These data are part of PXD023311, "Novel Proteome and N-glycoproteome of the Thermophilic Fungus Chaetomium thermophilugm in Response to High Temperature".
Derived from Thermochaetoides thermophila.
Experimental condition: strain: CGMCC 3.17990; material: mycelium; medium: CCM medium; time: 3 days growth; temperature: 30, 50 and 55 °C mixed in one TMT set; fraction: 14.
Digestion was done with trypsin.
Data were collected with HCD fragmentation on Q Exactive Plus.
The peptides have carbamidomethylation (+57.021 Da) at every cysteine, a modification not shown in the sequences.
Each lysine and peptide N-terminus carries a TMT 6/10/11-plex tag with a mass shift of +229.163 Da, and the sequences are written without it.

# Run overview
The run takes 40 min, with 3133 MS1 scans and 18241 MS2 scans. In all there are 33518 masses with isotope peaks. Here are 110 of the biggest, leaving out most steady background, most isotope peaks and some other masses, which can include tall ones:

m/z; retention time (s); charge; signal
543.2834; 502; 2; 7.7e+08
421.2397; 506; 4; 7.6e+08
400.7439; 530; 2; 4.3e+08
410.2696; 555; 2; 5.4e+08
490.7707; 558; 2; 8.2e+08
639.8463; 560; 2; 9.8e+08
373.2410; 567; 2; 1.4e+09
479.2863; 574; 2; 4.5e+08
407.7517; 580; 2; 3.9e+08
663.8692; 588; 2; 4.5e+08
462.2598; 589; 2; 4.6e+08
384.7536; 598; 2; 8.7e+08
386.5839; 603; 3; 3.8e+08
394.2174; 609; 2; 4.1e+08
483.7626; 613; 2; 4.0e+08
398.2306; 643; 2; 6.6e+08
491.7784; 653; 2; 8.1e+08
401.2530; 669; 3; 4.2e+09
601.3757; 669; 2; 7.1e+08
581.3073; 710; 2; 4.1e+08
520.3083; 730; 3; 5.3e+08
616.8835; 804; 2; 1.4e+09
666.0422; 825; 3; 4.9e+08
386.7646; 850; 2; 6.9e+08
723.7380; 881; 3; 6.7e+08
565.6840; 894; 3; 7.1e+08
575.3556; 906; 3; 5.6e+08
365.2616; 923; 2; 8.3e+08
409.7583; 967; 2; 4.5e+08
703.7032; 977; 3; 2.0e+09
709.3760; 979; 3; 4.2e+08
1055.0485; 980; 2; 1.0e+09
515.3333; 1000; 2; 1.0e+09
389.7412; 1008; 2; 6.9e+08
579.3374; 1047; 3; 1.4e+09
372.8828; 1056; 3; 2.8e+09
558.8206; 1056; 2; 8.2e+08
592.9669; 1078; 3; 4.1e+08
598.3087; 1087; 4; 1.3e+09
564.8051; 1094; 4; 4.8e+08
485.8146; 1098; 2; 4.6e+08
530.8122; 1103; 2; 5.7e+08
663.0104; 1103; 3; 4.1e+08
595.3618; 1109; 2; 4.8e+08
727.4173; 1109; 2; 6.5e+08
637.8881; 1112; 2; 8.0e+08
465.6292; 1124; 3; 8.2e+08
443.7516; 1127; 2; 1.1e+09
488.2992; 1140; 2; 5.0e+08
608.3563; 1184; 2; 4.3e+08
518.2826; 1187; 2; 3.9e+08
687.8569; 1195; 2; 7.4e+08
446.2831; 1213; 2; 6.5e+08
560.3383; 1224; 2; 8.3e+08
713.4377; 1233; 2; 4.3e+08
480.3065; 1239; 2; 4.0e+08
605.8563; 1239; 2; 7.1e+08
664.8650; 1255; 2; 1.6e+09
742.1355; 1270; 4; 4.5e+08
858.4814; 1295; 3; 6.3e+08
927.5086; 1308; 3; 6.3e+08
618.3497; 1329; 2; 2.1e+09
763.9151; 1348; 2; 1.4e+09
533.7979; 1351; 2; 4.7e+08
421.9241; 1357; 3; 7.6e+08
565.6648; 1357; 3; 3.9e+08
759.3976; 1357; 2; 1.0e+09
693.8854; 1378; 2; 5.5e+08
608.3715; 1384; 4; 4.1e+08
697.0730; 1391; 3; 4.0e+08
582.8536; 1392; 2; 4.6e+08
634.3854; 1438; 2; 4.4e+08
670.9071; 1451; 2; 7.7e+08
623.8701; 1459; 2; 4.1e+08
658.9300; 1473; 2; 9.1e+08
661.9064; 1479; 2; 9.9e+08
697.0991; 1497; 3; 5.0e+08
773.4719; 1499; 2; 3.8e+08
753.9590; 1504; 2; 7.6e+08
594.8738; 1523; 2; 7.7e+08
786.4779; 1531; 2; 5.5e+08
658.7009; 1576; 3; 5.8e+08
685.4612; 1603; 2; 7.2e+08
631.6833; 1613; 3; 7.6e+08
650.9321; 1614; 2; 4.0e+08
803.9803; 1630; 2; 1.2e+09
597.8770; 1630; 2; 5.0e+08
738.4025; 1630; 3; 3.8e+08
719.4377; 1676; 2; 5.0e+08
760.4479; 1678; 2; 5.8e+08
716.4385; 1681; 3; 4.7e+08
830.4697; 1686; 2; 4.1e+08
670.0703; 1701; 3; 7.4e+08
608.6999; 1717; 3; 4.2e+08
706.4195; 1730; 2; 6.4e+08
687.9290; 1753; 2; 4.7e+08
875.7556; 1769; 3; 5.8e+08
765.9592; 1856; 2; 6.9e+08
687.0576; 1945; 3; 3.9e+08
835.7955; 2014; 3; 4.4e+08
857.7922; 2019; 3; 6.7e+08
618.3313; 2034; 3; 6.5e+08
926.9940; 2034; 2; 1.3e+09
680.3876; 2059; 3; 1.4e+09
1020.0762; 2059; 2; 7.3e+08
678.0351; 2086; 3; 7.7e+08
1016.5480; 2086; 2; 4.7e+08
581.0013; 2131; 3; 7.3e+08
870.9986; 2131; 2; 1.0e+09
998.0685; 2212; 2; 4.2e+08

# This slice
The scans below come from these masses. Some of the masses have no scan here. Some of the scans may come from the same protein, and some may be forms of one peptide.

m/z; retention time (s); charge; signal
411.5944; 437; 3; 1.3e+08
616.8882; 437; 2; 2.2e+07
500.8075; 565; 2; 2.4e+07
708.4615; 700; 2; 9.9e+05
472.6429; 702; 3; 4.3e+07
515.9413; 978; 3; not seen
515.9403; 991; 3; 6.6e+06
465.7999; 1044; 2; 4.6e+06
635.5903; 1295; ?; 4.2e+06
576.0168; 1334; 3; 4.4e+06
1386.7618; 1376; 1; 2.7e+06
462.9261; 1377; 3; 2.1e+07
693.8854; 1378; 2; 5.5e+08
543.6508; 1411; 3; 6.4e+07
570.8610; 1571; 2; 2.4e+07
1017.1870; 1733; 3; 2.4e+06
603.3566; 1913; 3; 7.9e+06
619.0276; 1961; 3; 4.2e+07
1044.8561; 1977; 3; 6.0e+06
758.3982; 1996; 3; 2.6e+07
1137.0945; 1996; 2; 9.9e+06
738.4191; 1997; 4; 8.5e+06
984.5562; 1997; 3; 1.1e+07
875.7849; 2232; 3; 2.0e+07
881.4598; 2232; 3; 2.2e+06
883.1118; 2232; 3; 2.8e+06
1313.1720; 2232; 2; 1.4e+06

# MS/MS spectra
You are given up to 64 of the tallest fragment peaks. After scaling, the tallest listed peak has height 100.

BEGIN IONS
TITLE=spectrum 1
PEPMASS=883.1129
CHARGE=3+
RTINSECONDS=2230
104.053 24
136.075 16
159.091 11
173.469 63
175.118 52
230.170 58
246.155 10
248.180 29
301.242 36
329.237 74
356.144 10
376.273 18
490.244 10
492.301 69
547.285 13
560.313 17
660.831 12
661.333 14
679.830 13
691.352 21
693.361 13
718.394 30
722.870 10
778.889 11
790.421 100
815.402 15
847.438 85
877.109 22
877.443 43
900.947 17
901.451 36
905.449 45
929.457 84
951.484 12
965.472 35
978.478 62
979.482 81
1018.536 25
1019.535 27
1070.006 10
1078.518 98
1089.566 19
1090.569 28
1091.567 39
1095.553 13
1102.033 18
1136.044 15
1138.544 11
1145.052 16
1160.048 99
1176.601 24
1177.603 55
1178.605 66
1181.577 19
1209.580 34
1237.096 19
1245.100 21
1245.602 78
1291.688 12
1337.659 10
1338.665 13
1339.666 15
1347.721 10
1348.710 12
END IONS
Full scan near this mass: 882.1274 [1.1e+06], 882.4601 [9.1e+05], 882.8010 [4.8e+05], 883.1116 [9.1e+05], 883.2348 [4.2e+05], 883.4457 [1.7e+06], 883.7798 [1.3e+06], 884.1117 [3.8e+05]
Candidate sequences: unknown

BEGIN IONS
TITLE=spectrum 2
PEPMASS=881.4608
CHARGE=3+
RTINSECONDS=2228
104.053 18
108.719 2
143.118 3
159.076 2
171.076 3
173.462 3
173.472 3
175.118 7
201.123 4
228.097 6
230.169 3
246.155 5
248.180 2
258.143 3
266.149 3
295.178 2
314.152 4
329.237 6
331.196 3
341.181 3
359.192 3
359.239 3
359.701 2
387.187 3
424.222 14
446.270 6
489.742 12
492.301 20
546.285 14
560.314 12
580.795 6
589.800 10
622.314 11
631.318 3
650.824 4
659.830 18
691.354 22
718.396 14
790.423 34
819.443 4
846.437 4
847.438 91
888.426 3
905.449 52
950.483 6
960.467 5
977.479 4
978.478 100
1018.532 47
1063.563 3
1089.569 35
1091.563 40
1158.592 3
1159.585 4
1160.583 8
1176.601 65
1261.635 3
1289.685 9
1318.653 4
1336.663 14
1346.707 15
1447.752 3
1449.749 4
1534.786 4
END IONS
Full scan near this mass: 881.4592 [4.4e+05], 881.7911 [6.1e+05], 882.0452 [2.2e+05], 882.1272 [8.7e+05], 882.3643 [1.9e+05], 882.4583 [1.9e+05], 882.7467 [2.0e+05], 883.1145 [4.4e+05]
Candidate sequences:
* VYPEEM[Oxidation]ISTGISAIDVMNSIAR at M+1 (0.90)
Protein: Vacuolar proton pump subunit B (CTHT_0005300, G0RY39, Chaetomium thermophilum)
Ions assigned: immonium M (104.053); int. TG (159.076); y1 (175.118); int. IS (201.123); intact tag (230.169); y2 (246.155); int. GIS (258.143); b1 (329.237); int. ISTG (359.192); y3 (359.239); int. SAID (387.187); y4 (446.270); b2 (492.301); y5 (560.314); y6 (691.354); b4 (718.396); y7 (790.423); a5 (819.443); b5 (847.438); y8-NH3 (888.426); y8 (905.449); y9 (1018.532); y10 (1089.569); y11-H2O (1158.592); y11-NH3 (1159.585); y11-NH3 13C (1160.583); y11 (1176.601); y12 (1289.685); y13 (1346.707); y14 (1447.752); y15 (1534.786)

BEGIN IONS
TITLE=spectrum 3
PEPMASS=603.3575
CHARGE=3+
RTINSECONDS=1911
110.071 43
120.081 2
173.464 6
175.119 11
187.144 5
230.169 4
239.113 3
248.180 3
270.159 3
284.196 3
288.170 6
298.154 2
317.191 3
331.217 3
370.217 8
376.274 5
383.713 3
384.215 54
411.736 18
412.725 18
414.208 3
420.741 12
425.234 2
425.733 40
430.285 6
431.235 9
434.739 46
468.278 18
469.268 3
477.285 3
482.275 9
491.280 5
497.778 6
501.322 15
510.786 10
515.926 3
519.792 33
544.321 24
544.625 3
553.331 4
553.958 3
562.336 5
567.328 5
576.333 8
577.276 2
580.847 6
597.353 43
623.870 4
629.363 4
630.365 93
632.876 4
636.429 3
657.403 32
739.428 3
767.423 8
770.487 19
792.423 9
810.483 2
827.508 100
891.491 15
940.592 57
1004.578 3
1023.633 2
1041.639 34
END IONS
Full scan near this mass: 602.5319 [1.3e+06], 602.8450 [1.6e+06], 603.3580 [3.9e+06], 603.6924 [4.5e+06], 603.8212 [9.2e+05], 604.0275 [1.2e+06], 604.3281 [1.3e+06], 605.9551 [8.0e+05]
Candidate sequences:
* TVAEHTLGLLLNAAR (0.99)
Protein: D-isomer specific 2-hydroxyacid dehydrogenase NAD-binding domain-containing protein (CTHT_0064520, G0SEP8, Chaetomium thermophilum)
Ions assigned: immonium H (110.071); y1 (175.119); intact tag (230.169); int. HT (239.113); int. LGL (284.196); y3 (317.191); b1 (331.217); b5++ (384.215); y4-NH3 (414.208); b6-H2O++ (425.733); b2 (430.285); y4 (431.235); b6++ (434.739); b7-H2O++ (482.275); b7++ (491.280); b3 (501.322); b8-H2O++ (510.786); b8++ (519.792); y5 (544.321); b9-H2O++ (567.328); b9++ (576.333); y11-H2O++ (580.847); precursor-H2O+++ (597.353); b10-H2O++ (623.870); b4 (630.365); b10++ (632.876); y6 (657.403); y14++ (739.428); b5 (767.423); y7 (770.487); y8-NH3 (810.483); y8 (827.508); y9 (940.592); y10-H2O (1023.633); y10 (1041.639)

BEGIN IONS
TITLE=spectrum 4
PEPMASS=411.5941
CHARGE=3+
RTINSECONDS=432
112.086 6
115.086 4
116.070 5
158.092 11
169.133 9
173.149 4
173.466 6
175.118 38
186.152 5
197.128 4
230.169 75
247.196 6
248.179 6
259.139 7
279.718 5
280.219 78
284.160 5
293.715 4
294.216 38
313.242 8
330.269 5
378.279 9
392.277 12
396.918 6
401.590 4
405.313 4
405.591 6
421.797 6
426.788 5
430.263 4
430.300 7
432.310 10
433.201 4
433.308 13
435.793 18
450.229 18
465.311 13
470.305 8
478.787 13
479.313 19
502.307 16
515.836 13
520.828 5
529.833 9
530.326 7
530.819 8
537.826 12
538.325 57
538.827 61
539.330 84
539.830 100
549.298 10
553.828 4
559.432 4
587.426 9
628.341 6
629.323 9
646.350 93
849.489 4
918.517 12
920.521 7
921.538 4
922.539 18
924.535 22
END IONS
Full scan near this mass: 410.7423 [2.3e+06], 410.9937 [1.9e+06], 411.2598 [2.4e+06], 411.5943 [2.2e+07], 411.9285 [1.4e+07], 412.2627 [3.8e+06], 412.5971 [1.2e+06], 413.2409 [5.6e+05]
Candidate sequences:
* KPVSSTR (0.99)
Protein: 60S ribosomal protein L6 (CTHT_0009640, G0S0D6, Chaetomium thermophilum)
Ions assigned: immonium R-NH3 (112.086); y1-NH3 (158.092); y1 (175.118); intact tag (230.169); y2-NH3 (259.139); int. PVS (284.160); b1++ (294.216); b3++ (392.277); precursor-H2O+++ (405.591); b4-H2O++ (426.788); y4-NH3 (433.201); b4++ (435.793); y4 (450.229); b5-H2O++ (470.305); b5++ (479.313); b6-H2O++ (520.828); b6++ (529.833); y5 (549.298); a1 (559.432); b1 (587.426); y6-H2O (628.341); y6-NH3 (629.323); y6 (646.350)

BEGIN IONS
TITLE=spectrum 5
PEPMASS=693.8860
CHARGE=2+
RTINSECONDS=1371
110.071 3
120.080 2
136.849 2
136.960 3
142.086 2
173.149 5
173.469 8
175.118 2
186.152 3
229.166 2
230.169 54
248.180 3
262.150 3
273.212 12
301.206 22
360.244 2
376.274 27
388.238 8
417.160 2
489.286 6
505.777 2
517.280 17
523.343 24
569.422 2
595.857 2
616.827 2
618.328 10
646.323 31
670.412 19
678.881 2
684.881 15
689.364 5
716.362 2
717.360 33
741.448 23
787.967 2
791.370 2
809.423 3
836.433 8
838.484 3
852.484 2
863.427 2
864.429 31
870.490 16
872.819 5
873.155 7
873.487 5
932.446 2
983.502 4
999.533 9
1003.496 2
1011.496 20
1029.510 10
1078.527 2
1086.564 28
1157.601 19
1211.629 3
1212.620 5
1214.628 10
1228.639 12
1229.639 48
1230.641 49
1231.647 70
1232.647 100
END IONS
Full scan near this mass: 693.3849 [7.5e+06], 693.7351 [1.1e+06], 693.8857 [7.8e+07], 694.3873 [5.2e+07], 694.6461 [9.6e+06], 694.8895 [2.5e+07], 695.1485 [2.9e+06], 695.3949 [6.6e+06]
Candidate sequences:
* ASEEAFFK (0.99)
Protein: 60S ribosomal protein L6 (CTHT_0009640, G0S0D6, Chaetomium thermophilum)
Ions assigned: immonium F (120.080); intact tag (230.169); a1 (273.212); b1 (301.206); a2 (360.244); y1 (376.274); b2 (388.238); int. SEEA (417.160); a3 (489.286); b3 (517.280); y2 (523.343); a4 (618.328); b4 (646.323); y3 (670.412); precursor-H2O++ (684.881); a5 (689.364); b5 (717.360); y4 (741.448); a6 (836.433); y5-H2O (852.484); b6 (864.429); y5 (870.490); a7 (983.502); y6 (999.533); b7 (1011.496); y7 (1086.564)

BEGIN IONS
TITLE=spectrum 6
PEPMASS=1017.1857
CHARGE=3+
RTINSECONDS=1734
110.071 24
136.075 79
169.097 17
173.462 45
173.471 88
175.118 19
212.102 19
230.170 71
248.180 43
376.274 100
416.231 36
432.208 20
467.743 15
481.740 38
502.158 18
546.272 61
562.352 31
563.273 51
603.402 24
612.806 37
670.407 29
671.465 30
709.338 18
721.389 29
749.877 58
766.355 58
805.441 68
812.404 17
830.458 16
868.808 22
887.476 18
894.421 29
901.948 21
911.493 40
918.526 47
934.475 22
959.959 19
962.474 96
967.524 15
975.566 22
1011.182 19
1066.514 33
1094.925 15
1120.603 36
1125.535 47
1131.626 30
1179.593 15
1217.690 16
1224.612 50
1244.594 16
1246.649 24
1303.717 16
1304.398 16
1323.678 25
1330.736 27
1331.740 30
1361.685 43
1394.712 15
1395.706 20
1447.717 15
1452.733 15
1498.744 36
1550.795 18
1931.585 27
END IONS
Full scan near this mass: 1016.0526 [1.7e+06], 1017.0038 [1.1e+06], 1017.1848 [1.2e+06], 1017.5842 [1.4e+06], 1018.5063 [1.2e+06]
Candidate sequences:
* SGGDYGPVYVVAGVHDDNVINEWK at M+1 (0.99)
Protein: ethanolamine-phosphate cytidylyltransferase (CTHT_0063050, G0SEA4, Chaetomium thermophilum)
Ions assigned: immonium H (110.071); immonium Y (136.075); intact tag (230.170); y1 (376.274); b4 (546.272); y2 (562.352); b5 (709.338); y10++ (749.877); b6 (766.355); y4 (805.441); b16++ (901.948); y5 (918.526); a8 (934.475); b8 (962.474); precursor-NH3+++ (1011.182); b9 (1125.535); y7 (1131.626); b21++ (1179.593); b10 (1224.612); y8 (1246.649); b11 (1323.678); y9 (1361.685); b12 (1394.712); b12 13C (1395.706); y10 (1498.744); b14 (1550.795)

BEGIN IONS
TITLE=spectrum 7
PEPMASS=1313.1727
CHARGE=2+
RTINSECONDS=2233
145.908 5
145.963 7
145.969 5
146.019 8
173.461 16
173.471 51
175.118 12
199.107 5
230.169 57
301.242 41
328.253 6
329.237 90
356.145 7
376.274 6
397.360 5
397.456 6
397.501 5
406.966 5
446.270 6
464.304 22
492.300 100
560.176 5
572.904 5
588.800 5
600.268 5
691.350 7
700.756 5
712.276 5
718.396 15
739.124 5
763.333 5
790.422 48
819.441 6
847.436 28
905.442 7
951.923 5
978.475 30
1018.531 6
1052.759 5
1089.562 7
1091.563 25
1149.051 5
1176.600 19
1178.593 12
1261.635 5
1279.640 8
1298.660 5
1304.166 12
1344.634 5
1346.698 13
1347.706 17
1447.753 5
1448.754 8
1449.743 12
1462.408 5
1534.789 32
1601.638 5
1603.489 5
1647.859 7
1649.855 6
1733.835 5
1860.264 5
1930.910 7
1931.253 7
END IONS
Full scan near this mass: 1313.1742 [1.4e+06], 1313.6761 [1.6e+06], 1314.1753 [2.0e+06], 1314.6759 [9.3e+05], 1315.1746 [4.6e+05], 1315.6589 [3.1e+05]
Candidate sequences:
* VYPEEMISTGISAIDVMNSIAR (0.99)
Protein: Vacuolar proton pump subunit B (CTHT_0005300, G0RY39, Chaetomium thermophilum)
Ions assigned: y1 (175.118); intact tag (230.169); a1 (301.242); b1 (329.237); int. PEE (356.145); y4 (446.270); a2 (464.304); b2 (492.300); y11++ (588.800); int. PEEMI (600.268); y6 (691.350); b4 (718.396); y7 (790.422); a5 (819.441); b5 (847.436); y8 (905.442); b6 (978.475); y9 (1018.531); y10 (1089.562); b7 (1091.563); y21++ (1149.051); y11 (1176.600); b8 (1178.593); b9-H2O (1261.635); b9 (1279.640); precursor-H2O++ (1304.166); y13 (1346.698); y13 13C (1347.706); y14 (1447.753); y14 13C (1448.754); b11 (1449.743); y15 (1534.789); y16 (1647.859)

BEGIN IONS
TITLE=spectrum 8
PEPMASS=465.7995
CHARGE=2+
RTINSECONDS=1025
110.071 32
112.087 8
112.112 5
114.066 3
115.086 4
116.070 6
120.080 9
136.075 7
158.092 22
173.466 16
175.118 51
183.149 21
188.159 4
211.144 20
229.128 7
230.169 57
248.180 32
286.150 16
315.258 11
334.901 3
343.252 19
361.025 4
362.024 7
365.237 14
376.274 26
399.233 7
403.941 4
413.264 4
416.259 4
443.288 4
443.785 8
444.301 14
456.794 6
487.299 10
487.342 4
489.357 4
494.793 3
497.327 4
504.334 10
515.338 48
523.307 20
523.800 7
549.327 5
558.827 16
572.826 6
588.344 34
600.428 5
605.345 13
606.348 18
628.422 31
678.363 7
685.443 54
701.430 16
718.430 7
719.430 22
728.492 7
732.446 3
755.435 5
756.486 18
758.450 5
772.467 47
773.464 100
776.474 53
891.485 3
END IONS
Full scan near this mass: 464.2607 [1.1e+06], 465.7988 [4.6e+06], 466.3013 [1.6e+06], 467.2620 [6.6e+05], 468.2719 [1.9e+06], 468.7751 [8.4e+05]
Candidate sequences:
* LTALGAR (0.99)
Protein: D-isomer specific 2-hydroxyacid dehydrogenase NAD-binding domain-containing protein (CTHT_0064520, G0SEP8, Chaetomium thermophilum)
Ions assigned: immonium R-NH3 (112.087); y1-NH3 (158.092); y1 (175.118); y2-NH3 (229.128); intact tag (230.169); y3-NH3 (286.150); a1 (315.258); b1 (343.252); y4-NH3 (399.233); y4 (416.259); b2 (444.301); precursor-H2O++ (456.794); y5 (487.299); a3 (487.342); b3-H2O (497.327); b3 (515.338); y6 (588.344); a4 (600.428); b4 (628.422); b5 (685.443); b6 (756.486)

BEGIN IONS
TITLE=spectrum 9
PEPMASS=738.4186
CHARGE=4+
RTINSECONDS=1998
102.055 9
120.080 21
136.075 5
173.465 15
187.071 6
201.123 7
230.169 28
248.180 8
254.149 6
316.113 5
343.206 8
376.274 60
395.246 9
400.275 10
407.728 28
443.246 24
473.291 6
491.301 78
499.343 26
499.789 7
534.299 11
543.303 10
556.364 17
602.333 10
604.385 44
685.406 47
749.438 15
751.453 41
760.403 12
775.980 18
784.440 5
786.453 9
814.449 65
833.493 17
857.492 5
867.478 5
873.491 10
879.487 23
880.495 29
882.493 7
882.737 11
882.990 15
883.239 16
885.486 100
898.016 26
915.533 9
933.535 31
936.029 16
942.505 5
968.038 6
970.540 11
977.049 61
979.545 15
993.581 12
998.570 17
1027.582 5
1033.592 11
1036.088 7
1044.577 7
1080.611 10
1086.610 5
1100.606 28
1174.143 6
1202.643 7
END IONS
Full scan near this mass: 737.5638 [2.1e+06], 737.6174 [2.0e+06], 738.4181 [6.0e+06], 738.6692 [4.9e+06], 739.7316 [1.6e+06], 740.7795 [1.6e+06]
Candidate sequences:
* AVVGEEALSAEDKLSLEFLDK (0.99)
Protein: Vacuolar proton pump subunit B (CTHT_0005300, G0RY39, Chaetomium thermophilum)
Ions assigned: immonium E (102.055); immonium F (120.080); int. GE (187.071); int. LS (201.123); intact tag (230.169); int. GEE (316.113); y1 (376.274); b2 (400.275); int. LSLE (443.246); y2-H2O (473.291); y2 (491.301); b3 (499.343); b4 (556.364); int. EDK (602.333); y3 (604.385); b5 (685.406); y4 (751.453); y9++ (775.980); a6 (786.453); b6 (814.449); y10++ (833.493); a7 (857.492); b7-H2O (867.478); b13++ (879.487); y5 (880.495); b7 (885.486); y11++ (898.016); y12++ (933.535); b14++ (936.029); y13-H2O++ (968.038); b15-H2O++ (970.540); y13++ (977.049); b15++ (979.545); y6 (993.581); b8 (998.570); y14++ (1033.592); b16++ (1036.088); y7 (1080.611); b17++ (1100.606); b18++ (1174.143)

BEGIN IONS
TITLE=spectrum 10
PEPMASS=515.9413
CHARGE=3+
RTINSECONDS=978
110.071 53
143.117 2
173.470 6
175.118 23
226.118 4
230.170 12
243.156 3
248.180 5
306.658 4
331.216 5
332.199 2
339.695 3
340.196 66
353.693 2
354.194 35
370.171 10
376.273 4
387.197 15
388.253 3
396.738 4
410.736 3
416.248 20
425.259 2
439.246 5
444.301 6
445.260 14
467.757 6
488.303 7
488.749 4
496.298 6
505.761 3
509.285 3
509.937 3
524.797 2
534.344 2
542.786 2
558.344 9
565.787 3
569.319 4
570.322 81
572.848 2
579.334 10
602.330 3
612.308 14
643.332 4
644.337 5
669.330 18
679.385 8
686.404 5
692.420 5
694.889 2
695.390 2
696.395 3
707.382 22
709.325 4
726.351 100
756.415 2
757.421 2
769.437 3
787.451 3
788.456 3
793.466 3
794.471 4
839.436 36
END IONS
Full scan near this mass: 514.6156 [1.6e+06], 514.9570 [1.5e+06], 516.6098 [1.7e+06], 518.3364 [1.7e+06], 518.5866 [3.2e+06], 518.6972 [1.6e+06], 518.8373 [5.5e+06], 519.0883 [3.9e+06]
Candidate sequences:
* WPGHLGGPQPDR (0.99)
Protein: D-isomer specific 2-hydroxyacid dehydrogenase NAD-binding domain-containing protein (CTHT_0064520, G0SEP8, Chaetomium thermophilum)
Ions assigned: immonium H (110.071); y1 (175.118); int. PQ (226.118); intact tag (230.170); y5++ (306.658); b4++ (354.194); y3-NH3 (370.171); y3 (387.197); a1 (388.253); b5++ (410.736); b1 (416.248); b6++ (439.246); b7++ (467.757); y9++ (488.749); precursor-H2O+++ (509.937); y11++ (565.787); b3 (570.322); y5 (612.308); y6 (669.330); a4 (679.385); b4 (707.382); y7-NH3 (709.325); y7 (726.351); y8 (839.436)
Further peaks fit a co-eluting peptide: TLNQTLM[Oxidation]AHIR (3+, m/z 514.96): y3 (425.259); b2 (444.301); y4 (496.298); b3 (558.344); y5 (643.332); b4 (686.404); y6 (756.415); b5 (787.451)

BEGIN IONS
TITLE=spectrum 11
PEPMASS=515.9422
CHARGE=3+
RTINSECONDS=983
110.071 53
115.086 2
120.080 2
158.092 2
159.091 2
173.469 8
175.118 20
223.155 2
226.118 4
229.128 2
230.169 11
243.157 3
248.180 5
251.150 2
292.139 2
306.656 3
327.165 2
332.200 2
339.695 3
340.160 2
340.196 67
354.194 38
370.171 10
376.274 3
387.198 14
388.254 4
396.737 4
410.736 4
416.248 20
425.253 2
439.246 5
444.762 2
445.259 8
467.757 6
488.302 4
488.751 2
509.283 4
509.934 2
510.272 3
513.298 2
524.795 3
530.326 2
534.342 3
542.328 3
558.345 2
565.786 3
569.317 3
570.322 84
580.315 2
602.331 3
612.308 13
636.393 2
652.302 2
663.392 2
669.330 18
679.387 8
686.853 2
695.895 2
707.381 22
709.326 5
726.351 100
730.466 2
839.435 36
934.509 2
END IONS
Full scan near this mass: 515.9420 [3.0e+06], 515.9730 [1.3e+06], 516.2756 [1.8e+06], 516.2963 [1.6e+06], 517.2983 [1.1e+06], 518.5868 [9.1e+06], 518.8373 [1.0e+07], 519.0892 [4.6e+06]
The same precursor as scan 10 and at about the same time. Shared peaks include scan 10's y3, y5, y5++, y6, y7, y8, y9++ and y11++.
Candidate sequences:
* WPGHLGGPQPDR (0.99)
Protein: D-isomer specific 2-hydroxyacid dehydrogenase NAD-binding domain-containing protein (CTHT_0064520, G0SEP8, Chaetomium thermophilum)
Ions assigned: immonium H (110.071); y1-NH3 (158.092); immonium W (159.091); y1 (175.118); int. HL-CO (223.155); int. PQ (226.118); intact tag (230.169); int. HL (251.150); int. PGH (292.139); y5++ (306.656); int. GGPQ (340.160); b4++ (354.194); y3-NH3 (370.171); y3 (387.198); a1 (388.254); b5++ (410.736); b1 (416.248); b6++ (439.246); b7++ (467.757); y9++ (488.751); precursor-H2O+++ (509.934); precursor-H2O+++ 13C (510.272); b2 (513.298); a3 (542.328); y11++ (565.786); b3 (570.322); b9++ (580.315); y5 (612.308); y6-NH3 (652.302); y6 (669.330); a4 (679.387); b4 (707.381); y7-NH3 (709.326); y7 (726.351); y8 (839.435); b7 (934.509)

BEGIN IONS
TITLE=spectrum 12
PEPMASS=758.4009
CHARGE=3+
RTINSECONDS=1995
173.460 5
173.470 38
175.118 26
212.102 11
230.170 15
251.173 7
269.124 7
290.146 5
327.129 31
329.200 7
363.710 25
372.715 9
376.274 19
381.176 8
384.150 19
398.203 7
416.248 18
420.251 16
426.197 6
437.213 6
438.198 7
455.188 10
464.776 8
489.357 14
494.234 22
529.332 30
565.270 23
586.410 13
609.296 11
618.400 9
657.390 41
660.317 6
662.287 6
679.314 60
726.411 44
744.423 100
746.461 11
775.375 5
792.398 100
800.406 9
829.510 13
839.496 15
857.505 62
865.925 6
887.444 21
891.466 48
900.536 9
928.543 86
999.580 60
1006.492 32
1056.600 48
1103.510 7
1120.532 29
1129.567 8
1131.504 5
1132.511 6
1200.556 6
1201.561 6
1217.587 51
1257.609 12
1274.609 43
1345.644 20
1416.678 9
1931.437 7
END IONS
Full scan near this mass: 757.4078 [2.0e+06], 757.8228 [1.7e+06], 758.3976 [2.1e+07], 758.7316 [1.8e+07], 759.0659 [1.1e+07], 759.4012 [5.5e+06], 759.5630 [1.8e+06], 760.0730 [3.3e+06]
Candidate sequences:
* WIQSLAAGPNDVLNAGFDR (0.99)
Protein: D-isomer specific 2-hydroxyacid dehydrogenase NAD-binding domain-containing protein (CTHT_0064520, G0SEP8, Chaetomium thermophilum)
Ions assigned: y1 (175.118); int. PN (212.102); intact tag (230.170); int. GPN (269.124); y2 (290.146); int. PND (327.129); int. GPND (384.150); b1 (416.248); int. PNDV (426.197); y3 (437.213); y4 (494.234); b2 (529.332); y5 (565.270); y11++ (609.296); b3 (657.390); y6-NH3 (662.287); y6 (679.314); b4-H2O (726.411); b4 (744.423); y7-NH3 (775.375); y7 (792.398); a5 (829.510); b5-H2O (839.496); b5 (857.505); y8 (891.466); b6 (928.543); b7 (999.580); y9 (1006.492); b8 (1056.600); y10-NH3 (1103.510); y10 (1120.532); y11-NH3 (1200.556); y11-NH3 13C (1201.561); y11 (1217.587); y12 (1274.609); y13 (1345.644); y14 (1416.678)

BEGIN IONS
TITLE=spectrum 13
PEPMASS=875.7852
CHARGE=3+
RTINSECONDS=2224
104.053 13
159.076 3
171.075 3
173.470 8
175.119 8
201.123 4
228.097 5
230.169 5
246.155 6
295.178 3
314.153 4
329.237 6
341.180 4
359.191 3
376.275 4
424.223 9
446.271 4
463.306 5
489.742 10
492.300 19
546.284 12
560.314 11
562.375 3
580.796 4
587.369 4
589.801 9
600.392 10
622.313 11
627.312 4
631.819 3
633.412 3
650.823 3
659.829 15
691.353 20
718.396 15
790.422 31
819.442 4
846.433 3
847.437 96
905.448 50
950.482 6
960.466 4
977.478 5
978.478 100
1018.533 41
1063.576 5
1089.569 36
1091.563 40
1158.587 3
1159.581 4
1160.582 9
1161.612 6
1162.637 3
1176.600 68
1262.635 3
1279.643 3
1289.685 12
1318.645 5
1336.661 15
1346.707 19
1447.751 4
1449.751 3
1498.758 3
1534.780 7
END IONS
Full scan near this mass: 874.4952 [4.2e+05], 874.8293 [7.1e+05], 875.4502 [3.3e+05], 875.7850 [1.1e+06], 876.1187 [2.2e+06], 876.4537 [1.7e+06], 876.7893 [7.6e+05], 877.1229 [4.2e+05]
Same neutral mass as scan 7, at another charge and at about the same time. Recurring here: scan 7's y7, y8, y9, y10, y11, y13, y14 and y15.
Candidate sequences:
* VYPEEMISTGISAIDVMNSIAR (0.99)
Protein: Vacuolar proton pump subunit B (CTHT_0005300, G0RY39, Chaetomium thermophilum)
Ions assigned: immonium M (104.053); int. TG (159.076); y1 (175.119); int. IS (201.123); intact tag (230.169); y2 (246.155); b1 (329.237); int. ISTG (359.191); y4 (446.271); b2 (492.300); y5 (560.314); y6 (691.353); b4 (718.396); y7 (790.422); a5 (819.442); b5 (847.437); y8 (905.448); a6 (950.482); b6-H2O (960.466); b6 (978.478); y9 (1018.533); y10 (1089.569); b7 (1091.563); y11-H2O (1158.587); y11-NH3 (1159.581); b8-H2O (1160.582); y11 (1176.600); b9 (1279.643); y12 (1289.685); b10-H2O (1318.645); b10 (1336.661); y13 (1346.707); y14 (1447.751); b11 (1449.751); y15 (1534.780)

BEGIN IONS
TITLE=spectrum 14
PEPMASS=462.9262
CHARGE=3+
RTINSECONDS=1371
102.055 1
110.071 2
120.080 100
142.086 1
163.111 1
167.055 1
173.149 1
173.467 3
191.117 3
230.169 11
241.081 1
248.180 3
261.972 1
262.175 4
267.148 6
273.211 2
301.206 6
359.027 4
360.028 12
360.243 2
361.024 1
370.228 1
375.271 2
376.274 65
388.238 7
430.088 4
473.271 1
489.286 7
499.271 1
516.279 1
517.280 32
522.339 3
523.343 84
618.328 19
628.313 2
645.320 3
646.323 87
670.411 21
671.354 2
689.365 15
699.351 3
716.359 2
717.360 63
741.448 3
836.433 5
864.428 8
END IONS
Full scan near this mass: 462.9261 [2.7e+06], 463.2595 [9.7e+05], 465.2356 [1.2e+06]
Same neutral mass as scan 5, at another charge and at about the same time. The peaks in common include scan 5's b3, b4, b5, b6, y1, y2, y3 and y4.
Candidate sequences:
* ASEEAFFK (0.99)
Protein: 60S ribosomal protein L6 (CTHT_0009640, G0S0D6, Chaetomium thermophilum)
Ions assigned: immonium E (102.055); immonium F (120.080); intact tag (230.169); y2++ (262.175); a1 (273.211); b1 (301.206); a2 (360.243); b2-H2O (370.228); y1 (376.274); b2 (388.238); a3 (489.286); b3-H2O (499.271); b3 (517.280); y2 (523.343); a4 (618.328); b4-H2O (628.313); b4 (646.323); y3 (670.411); a5 (689.365); b5-H2O (699.351); b5 (717.360); y4 (741.448); a6 (836.433); b6 (864.428)

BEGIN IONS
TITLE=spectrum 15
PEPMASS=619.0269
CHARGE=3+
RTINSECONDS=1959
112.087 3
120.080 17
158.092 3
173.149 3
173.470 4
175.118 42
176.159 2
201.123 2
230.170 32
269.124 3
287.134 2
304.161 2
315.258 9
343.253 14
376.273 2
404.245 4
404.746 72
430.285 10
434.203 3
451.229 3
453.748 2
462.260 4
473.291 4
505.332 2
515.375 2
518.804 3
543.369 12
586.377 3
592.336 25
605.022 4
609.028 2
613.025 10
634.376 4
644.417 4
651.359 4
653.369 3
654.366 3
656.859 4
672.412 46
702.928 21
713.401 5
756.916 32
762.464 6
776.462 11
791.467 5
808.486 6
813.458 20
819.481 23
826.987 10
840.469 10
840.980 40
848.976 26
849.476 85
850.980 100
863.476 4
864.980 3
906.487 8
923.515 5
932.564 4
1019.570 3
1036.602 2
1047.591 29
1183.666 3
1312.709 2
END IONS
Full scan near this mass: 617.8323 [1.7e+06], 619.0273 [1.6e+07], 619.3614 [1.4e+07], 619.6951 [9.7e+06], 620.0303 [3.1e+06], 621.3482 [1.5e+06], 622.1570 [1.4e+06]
Candidate sequences:
* LSLEFLDKFER (0.99)
Protein: Vacuolar proton pump subunit B (CTHT_0005300, G0RY39, Chaetomium thermophilum)
Ions assigned: immonium R-NH3 (112.087); immonium F (120.080); y1-NH3 (158.092); y1 (175.118); int. SL (201.123); intact tag (230.170); y2-NH3 (287.134); y2 (304.161); a1 (315.258); b1 (343.253); y4++ (404.746); b2 (430.285); y3-NH3 (434.203); y3 (451.229); y5-NH3++ (453.748); y5++ (462.260); int. DK (473.291); int. KF (505.332); a3 (515.375); y6++ (518.804); b3 (543.369); int. LDK (586.377); y7++ (592.336); precursor-H2O+++ (613.025); int. KFE (634.376); a4 (644.417); y8++ (656.859); b4 (672.412); b8++ (702.928); y9++ (713.401); y10++ (756.916); b9++ (776.462); y4-NH3 (791.467); y4 (808.486); b5 (819.481); b10++ (840.980); y5-NH3 (906.487); y5 (923.515); b6 (932.564); y6-NH3 (1019.570); y6 (1036.602); b7 (1047.591); y7 (1183.666); y8 (1312.709)

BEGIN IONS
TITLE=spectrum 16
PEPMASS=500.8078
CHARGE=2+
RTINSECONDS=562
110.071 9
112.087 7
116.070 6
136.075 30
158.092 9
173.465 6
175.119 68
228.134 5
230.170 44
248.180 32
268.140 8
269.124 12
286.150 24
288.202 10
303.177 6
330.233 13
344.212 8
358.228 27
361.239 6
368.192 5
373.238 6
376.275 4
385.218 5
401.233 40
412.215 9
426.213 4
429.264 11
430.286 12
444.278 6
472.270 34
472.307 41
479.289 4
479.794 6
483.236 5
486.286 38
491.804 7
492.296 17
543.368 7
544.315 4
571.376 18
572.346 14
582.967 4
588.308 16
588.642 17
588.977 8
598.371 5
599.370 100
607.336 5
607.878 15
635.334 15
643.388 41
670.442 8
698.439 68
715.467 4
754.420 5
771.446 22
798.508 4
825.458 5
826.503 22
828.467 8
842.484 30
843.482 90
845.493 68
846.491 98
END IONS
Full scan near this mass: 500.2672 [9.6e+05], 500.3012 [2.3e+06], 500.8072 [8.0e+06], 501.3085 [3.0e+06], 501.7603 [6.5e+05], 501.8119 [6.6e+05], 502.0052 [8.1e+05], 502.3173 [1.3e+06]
Candidate sequences:
* QAGLVQR (0.99)
Protein: Vacuolar proton pump subunit B (CTHT_0005300, G0RY39, Chaetomium thermophilum)
Ions assigned: immonium R-NH3 (112.087); y1-NH3 (158.092); y1 (175.119); intact tag (230.170); y2-NH3 (286.150); y2 (303.177); a1 (330.233); b1 (358.228); y3-NH3 (385.218); b2 (429.264); b3 (486.286); precursor-H2O++ (491.804); precursor-NH3++ (492.296); a4 (571.376); y5 (572.346); b4 (599.370); y6 (643.388); a5 (670.442); b5 (698.439); b6 (826.503)

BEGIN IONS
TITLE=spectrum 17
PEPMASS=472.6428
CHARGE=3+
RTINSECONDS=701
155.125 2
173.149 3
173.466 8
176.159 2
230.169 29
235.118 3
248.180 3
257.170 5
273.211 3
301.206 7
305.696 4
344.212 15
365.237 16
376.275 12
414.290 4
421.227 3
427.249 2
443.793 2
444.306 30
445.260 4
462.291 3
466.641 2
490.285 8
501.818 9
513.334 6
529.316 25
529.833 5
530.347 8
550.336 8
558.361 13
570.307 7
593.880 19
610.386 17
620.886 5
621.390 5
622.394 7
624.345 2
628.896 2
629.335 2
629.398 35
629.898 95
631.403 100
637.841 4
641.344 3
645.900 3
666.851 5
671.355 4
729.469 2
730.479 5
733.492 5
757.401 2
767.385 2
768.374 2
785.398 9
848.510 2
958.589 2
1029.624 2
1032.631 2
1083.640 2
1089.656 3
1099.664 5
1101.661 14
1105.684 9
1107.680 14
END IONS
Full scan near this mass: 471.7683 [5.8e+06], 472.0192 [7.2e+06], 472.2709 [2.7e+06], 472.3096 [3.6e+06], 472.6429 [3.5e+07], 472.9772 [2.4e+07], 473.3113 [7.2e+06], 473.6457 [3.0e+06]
Candidate sequences:
* AIDKGPK (0.99)
Protein: Vacuolar proton pump subunit B (CTHT_0005300, G0RY39, Chaetomium thermophilum)
Ions assigned: intact tag (230.169); a1 (273.211); b1 (301.206); y1 (376.275); b2 (414.290); b4++ (443.793); y4++ (444.306); precursor-H2O+++ (466.641); y5++ (501.818); b3 (529.316); y3 (530.347); y6++ (558.361)

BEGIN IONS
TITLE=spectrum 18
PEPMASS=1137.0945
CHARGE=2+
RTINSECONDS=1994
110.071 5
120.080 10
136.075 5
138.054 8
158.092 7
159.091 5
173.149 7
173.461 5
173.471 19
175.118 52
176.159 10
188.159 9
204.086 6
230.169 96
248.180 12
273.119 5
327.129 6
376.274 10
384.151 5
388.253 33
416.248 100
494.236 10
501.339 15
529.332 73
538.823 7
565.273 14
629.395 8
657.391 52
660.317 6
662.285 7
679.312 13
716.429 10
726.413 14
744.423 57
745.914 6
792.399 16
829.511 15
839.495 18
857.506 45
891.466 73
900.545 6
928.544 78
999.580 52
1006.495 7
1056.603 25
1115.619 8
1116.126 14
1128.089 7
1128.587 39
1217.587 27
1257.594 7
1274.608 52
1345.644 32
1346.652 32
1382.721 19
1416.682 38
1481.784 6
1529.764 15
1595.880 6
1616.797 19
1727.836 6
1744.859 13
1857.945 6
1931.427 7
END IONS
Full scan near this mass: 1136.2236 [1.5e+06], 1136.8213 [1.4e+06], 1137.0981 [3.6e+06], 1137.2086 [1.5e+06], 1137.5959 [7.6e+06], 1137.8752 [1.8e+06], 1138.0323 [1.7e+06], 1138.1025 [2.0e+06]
The same neutral mass as scan 12, at another charge and at about the same time. Recurring here: that scan's y6, y7, y8, y9, y11, y12, y13 and y14.
Candidate sequences:
* WIQSLAAGPNDVLNAGFDR (0.99)
Protein: D-isomer specific 2-hydroxyacid dehydrogenase NAD-binding domain-containing protein (CTHT_0064520, G0SEP8, Chaetomium thermophilum)
Ions assigned: immonium F (120.080); y1-NH3 (158.092); immonium W (159.091); y1 (175.118); intact tag (230.169); y2-NH3 (273.119); int. PND (327.129); int. GPND (384.151); a1 (388.253); b1 (416.248); y4 (494.236); a2 (501.339); b2 (529.332); y5 (565.273); a3 (629.395); b3 (657.391); y6-NH3 (662.285); y6 (679.312); a4 (716.429); b4-H2O (726.413); b4 (744.423); y7 (792.399); a5 (829.511); b5-H2O (839.495); b5 (857.506); y8 (891.466); a6 (900.545); b6 (928.544); b7 (999.580); y9 (1006.495); b8 (1056.603); precursor-H2O++ (1128.089); precursor-NH3++ (1128.587); y11 (1217.587); y12-NH3 (1257.594); y12 (1274.608); y13 (1345.644); y13 13C (1346.652); b11 (1382.721); y14 (1416.682); b12 (1481.784); y15 (1529.764); y16 (1616.797); y17-NH3 (1727.836); y17 (1744.859); y18 (1857.945)

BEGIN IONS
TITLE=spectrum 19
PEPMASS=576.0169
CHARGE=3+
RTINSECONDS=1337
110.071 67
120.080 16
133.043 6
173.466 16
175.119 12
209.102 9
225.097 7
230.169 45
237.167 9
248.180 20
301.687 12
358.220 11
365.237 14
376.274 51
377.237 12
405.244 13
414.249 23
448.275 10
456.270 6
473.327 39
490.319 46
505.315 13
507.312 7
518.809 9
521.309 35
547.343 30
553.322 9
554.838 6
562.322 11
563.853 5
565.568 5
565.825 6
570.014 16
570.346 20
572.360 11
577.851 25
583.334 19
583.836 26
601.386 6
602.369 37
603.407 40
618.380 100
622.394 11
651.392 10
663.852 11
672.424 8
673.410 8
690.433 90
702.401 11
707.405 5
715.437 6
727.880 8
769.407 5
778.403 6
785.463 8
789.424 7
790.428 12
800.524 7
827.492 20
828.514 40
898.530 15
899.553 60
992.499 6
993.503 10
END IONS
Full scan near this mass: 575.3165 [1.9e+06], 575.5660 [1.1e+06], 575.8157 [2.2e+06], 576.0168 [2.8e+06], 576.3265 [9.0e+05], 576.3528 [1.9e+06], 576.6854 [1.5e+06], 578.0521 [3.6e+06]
Candidate sequences:
* FAVAPIAHSLNK (0.99)
Protein: J domain-containing protein (CTHT_0070160, G0SHI7, Chaetomium thermophilum)
Ions assigned: immonium H (110.071); immonium F (120.080); int. AH (209.102); int. HS (225.097); intact tag (230.169); y1 (376.274); b1 (377.237); y5-H2O++ (405.244); y5++ (414.249); b2 (448.275); y2 (490.319); b8++ (518.809); b3 (547.343); b9-H2O++ (553.322); y8++ (554.838); b9++ (562.322); precursor-H2O+++ (570.014); precursor-NH3+++ (570.346); y3 (603.407); b4 (618.380); y4-H2O (672.424); y4-NH3 (673.410); y4 (690.433); b5 (715.437); a6 (800.524); y5 (827.492); b6 (828.514); y6 (898.530); b7 (899.553)

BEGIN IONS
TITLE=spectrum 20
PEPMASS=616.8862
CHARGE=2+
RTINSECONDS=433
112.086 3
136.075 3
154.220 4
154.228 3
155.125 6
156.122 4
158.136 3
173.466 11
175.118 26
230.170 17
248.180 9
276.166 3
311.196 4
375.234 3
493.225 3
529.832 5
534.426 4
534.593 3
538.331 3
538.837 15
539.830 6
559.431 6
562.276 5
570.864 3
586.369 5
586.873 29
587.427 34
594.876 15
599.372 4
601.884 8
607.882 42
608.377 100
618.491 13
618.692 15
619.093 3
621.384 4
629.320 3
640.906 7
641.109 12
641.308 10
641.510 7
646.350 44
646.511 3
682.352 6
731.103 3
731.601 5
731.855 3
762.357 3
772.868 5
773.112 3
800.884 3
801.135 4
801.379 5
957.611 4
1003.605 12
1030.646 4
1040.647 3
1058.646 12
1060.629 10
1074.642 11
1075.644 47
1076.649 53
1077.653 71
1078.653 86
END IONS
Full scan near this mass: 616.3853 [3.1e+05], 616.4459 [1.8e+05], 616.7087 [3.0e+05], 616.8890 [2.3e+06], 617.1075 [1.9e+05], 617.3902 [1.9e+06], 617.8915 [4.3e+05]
Same neutral mass as scan 4, in a different charge state and at about the same time. The peaks in common include scan 4's b1, b6++, y1 and y6.
Candidate sequences:
* KPVSSTR (0.90)
Protein: 60S ribosomal protein L6 (CTHT_0009640, G0S0D6, Chaetomium thermophilum)
Ions assigned: immonium R-NH3 (112.086); y1 (175.118); intact tag (230.170); y2 (276.166); b6++ (529.832); a1 (559.431); b1 (587.427); precursor-H2O++ (607.882); precursor-NH3++ (608.377); y6-NH3 (629.320); y6 (646.350); b5 (957.611); b6-H2O (1040.647)

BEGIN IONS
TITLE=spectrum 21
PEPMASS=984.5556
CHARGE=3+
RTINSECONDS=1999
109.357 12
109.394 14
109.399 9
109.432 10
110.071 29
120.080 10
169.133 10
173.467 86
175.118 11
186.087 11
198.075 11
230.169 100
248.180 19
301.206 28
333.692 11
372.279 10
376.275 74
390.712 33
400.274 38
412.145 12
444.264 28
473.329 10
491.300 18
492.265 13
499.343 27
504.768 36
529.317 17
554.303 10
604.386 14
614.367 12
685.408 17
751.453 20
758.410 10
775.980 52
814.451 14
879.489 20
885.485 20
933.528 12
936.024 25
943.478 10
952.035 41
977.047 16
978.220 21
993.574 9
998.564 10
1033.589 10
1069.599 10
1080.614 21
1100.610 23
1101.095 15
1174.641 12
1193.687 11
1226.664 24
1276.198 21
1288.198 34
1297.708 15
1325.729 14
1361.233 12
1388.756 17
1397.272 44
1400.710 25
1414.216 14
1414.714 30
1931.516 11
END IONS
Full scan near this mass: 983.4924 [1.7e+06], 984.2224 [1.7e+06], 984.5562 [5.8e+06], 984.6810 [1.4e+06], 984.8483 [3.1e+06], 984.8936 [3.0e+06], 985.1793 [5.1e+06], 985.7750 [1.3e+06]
Candidate sequences:
* AVVGEEALSAEDKLSLEFLDK at M+1 (0.99)
Protein: Vacuolar proton pump subunit B (CTHT_0005300, G0RY39, Chaetomium thermophilum)
Ions assigned: immonium F (120.080); intact tag (230.169); b1 (301.206); a2 (372.279); y1 (376.275); b2 (400.274); y2 (491.300); b3 (499.343); y3 (604.386); b5 (685.408); y4 (751.453); y9++ (775.980); b6 (814.451); b13++ (879.489); b7 (885.485); y12++ (933.528); b14++ (936.024); y13++ (977.047); precursor-H2O+++ (978.220); y6 (993.574); b8 (998.564); y14++ (1033.589); y7 (1080.614); b17++ (1100.610); y8 (1193.687); y18++ (1226.664); y19++ (1276.198); b20++ (1288.198); y20++ (1325.729); b12 (1400.710)

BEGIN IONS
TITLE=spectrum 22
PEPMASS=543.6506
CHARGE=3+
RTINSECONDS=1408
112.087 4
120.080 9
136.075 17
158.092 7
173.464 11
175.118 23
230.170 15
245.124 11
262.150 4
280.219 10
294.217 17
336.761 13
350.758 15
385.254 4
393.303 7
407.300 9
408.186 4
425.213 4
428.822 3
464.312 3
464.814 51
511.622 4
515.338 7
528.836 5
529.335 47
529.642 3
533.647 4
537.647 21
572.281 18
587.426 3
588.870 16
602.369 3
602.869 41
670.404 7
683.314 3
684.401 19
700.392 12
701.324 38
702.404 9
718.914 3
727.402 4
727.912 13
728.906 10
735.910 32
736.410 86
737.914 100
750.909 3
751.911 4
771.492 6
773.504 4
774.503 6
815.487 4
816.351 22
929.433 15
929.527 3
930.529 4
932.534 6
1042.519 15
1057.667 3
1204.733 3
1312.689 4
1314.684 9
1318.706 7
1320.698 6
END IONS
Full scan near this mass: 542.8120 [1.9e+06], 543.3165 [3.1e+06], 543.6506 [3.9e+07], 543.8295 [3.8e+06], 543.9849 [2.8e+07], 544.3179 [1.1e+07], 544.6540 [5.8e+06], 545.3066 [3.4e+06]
Candidate sequences:
* KIIDEFYSR (0.99)
Protein: Vacuolar proton pump subunit B (CTHT_0005300, G0RY39, Chaetomium thermophilum)
Ions assigned: immonium R-NH3 (112.087); immonium F (120.080); immonium Y (136.075); y1-NH3 (158.092); y1 (175.118); intact tag (230.170); y2-NH3 (245.124); y2 (262.150); b1++ (294.217); b2++ (350.758); b3++ (407.300); y3-NH3 (408.186); y3 (425.213); b4++ (464.814); b5++ (529.335); precursor-H2O+++ (537.647); y4 (572.281); b1 (587.426); b6++ (602.869); y5-H2O (683.314); b7++ (684.401); y5 (701.324); b8-H2O++ (718.914); b8++ (727.912); y6 (816.351); y7 (929.433); y8 (1042.519); b5 (1057.667); b6 (1204.733)

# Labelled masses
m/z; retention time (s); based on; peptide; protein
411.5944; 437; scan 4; KPVSSTR; 60S ribosomal protein L6 (G0S0D6)
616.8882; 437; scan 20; KPVSSTR; 60S ribosomal protein L6 (G0S0D6)
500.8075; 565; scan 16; QAGLVQR; Vacuolar proton pump subunit B (G0RY39)
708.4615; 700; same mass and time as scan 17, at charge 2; AIDKGPK; Vacuolar proton pump subunit B (G0RY39)
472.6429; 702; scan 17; AIDKGPK; Vacuolar proton pump subunit B (G0RY39)
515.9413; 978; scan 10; WPGHLGGPQPDR; D-isomer specific 2-hydroxyacid dehydrogenase NAD-binding domain-containing protein (G0SEP8)
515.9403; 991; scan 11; WPGHLGGPQPDR; D-isomer specific 2-hydroxyacid dehydrogenase NAD-binding domain-containing protein (G0SEP8)
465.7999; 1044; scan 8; LTALGAR; D-isomer specific 2-hydroxyacid dehydrogenase NAD-binding domain-containing protein (G0SEP8)
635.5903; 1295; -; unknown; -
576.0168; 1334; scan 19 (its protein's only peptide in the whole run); FAVAPIAHSLNK; J domain-containing protein (G0SHI7) (rests on one peptide)
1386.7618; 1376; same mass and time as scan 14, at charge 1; ASEEAFFK; 60S ribosomal protein L6 (G0S0D6)
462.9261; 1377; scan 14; ASEEAFFK; 60S ribosomal protein L6 (G0S0D6)
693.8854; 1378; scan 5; ASEEAFFK; 60S ribosomal protein L6 (G0S0D6)
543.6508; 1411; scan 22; KIIDEFYSR; Vacuolar proton pump subunit B (G0RY39)
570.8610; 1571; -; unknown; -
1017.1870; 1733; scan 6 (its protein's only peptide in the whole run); SGGDYGPVYVVAGVHDDNVINEWK at M+1; ethanolamine-phosphate cytidylyltransferase (G0SEA4) (rests on one peptide)
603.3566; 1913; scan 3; TVAEHTLGLLLNAAR; D-isomer specific 2-hydroxyacid dehydrogenase NAD-binding domain-containing protein (G0SEP8)
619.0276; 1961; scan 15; LSLEFLDKFER; Vacuolar proton pump subunit B (G0RY39)
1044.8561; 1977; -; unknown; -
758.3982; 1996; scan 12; WIQSLAAGPNDVLNAGFDR; D-isomer specific 2-hydroxyacid dehydrogenase NAD-binding domain-containing protein (G0SEP8)
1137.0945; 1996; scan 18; WIQSLAAGPNDVLNAGFDR; D-isomer specific 2-hydroxyacid dehydrogenase NAD-binding domain-containing protein (G0SEP8)
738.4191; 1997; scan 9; AVVGEEALSAEDKLSLEFLDK; Vacuolar proton pump subunit B (G0RY39)
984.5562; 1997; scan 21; AVVGEEALSAEDKLSLEFLDK at M+1; Vacuolar proton pump subunit B (G0RY39)
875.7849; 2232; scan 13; VYPEEMISTGISAIDVMNSIAR; Vacuolar proton pump subunit B (G0RY39)
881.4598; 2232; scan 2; VYPEEM[Oxidation]ISTGISAIDVMNSIAR at M+1; Vacuolar proton pump subunit B (G0RY39)
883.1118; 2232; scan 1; unknown; -
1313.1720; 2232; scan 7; VYPEEMISTGISAIDVMNSIAR; Vacuolar proton pump subunit B (G0RY39)

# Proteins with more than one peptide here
- Scans 2, 7, 9, 13, 15, 16, 17, 21 and 22: 6 peptides of Vacuolar proton pump subunit B (CTHT_0005300, G0RY39, Chaetomium thermophilum). These scans cover residues 109-115, 135-156, 180-186, 412-435 and 473-481 of its 510 residues.
- Scans 3, 8, 10, 11, 12 and 18: 4 peptides of D-isomer specific 2-hydroxyacid dehydrogenase NAD-binding domain-containing protein (CTHT_0064520, G0SEP8, Chaetomium thermophilum). These scans cover residues 66-84, 99-113, 127-138 and 167-173 of its 316 residues.
- Scans 4, 5, 14 and 20: 2 peptides of 60S ribosomal protein L6 (CTHT_0009640, G0S0D6, Chaetomium thermophilum). These scans cover residues 137-144 and 152-158 of its 200 residues.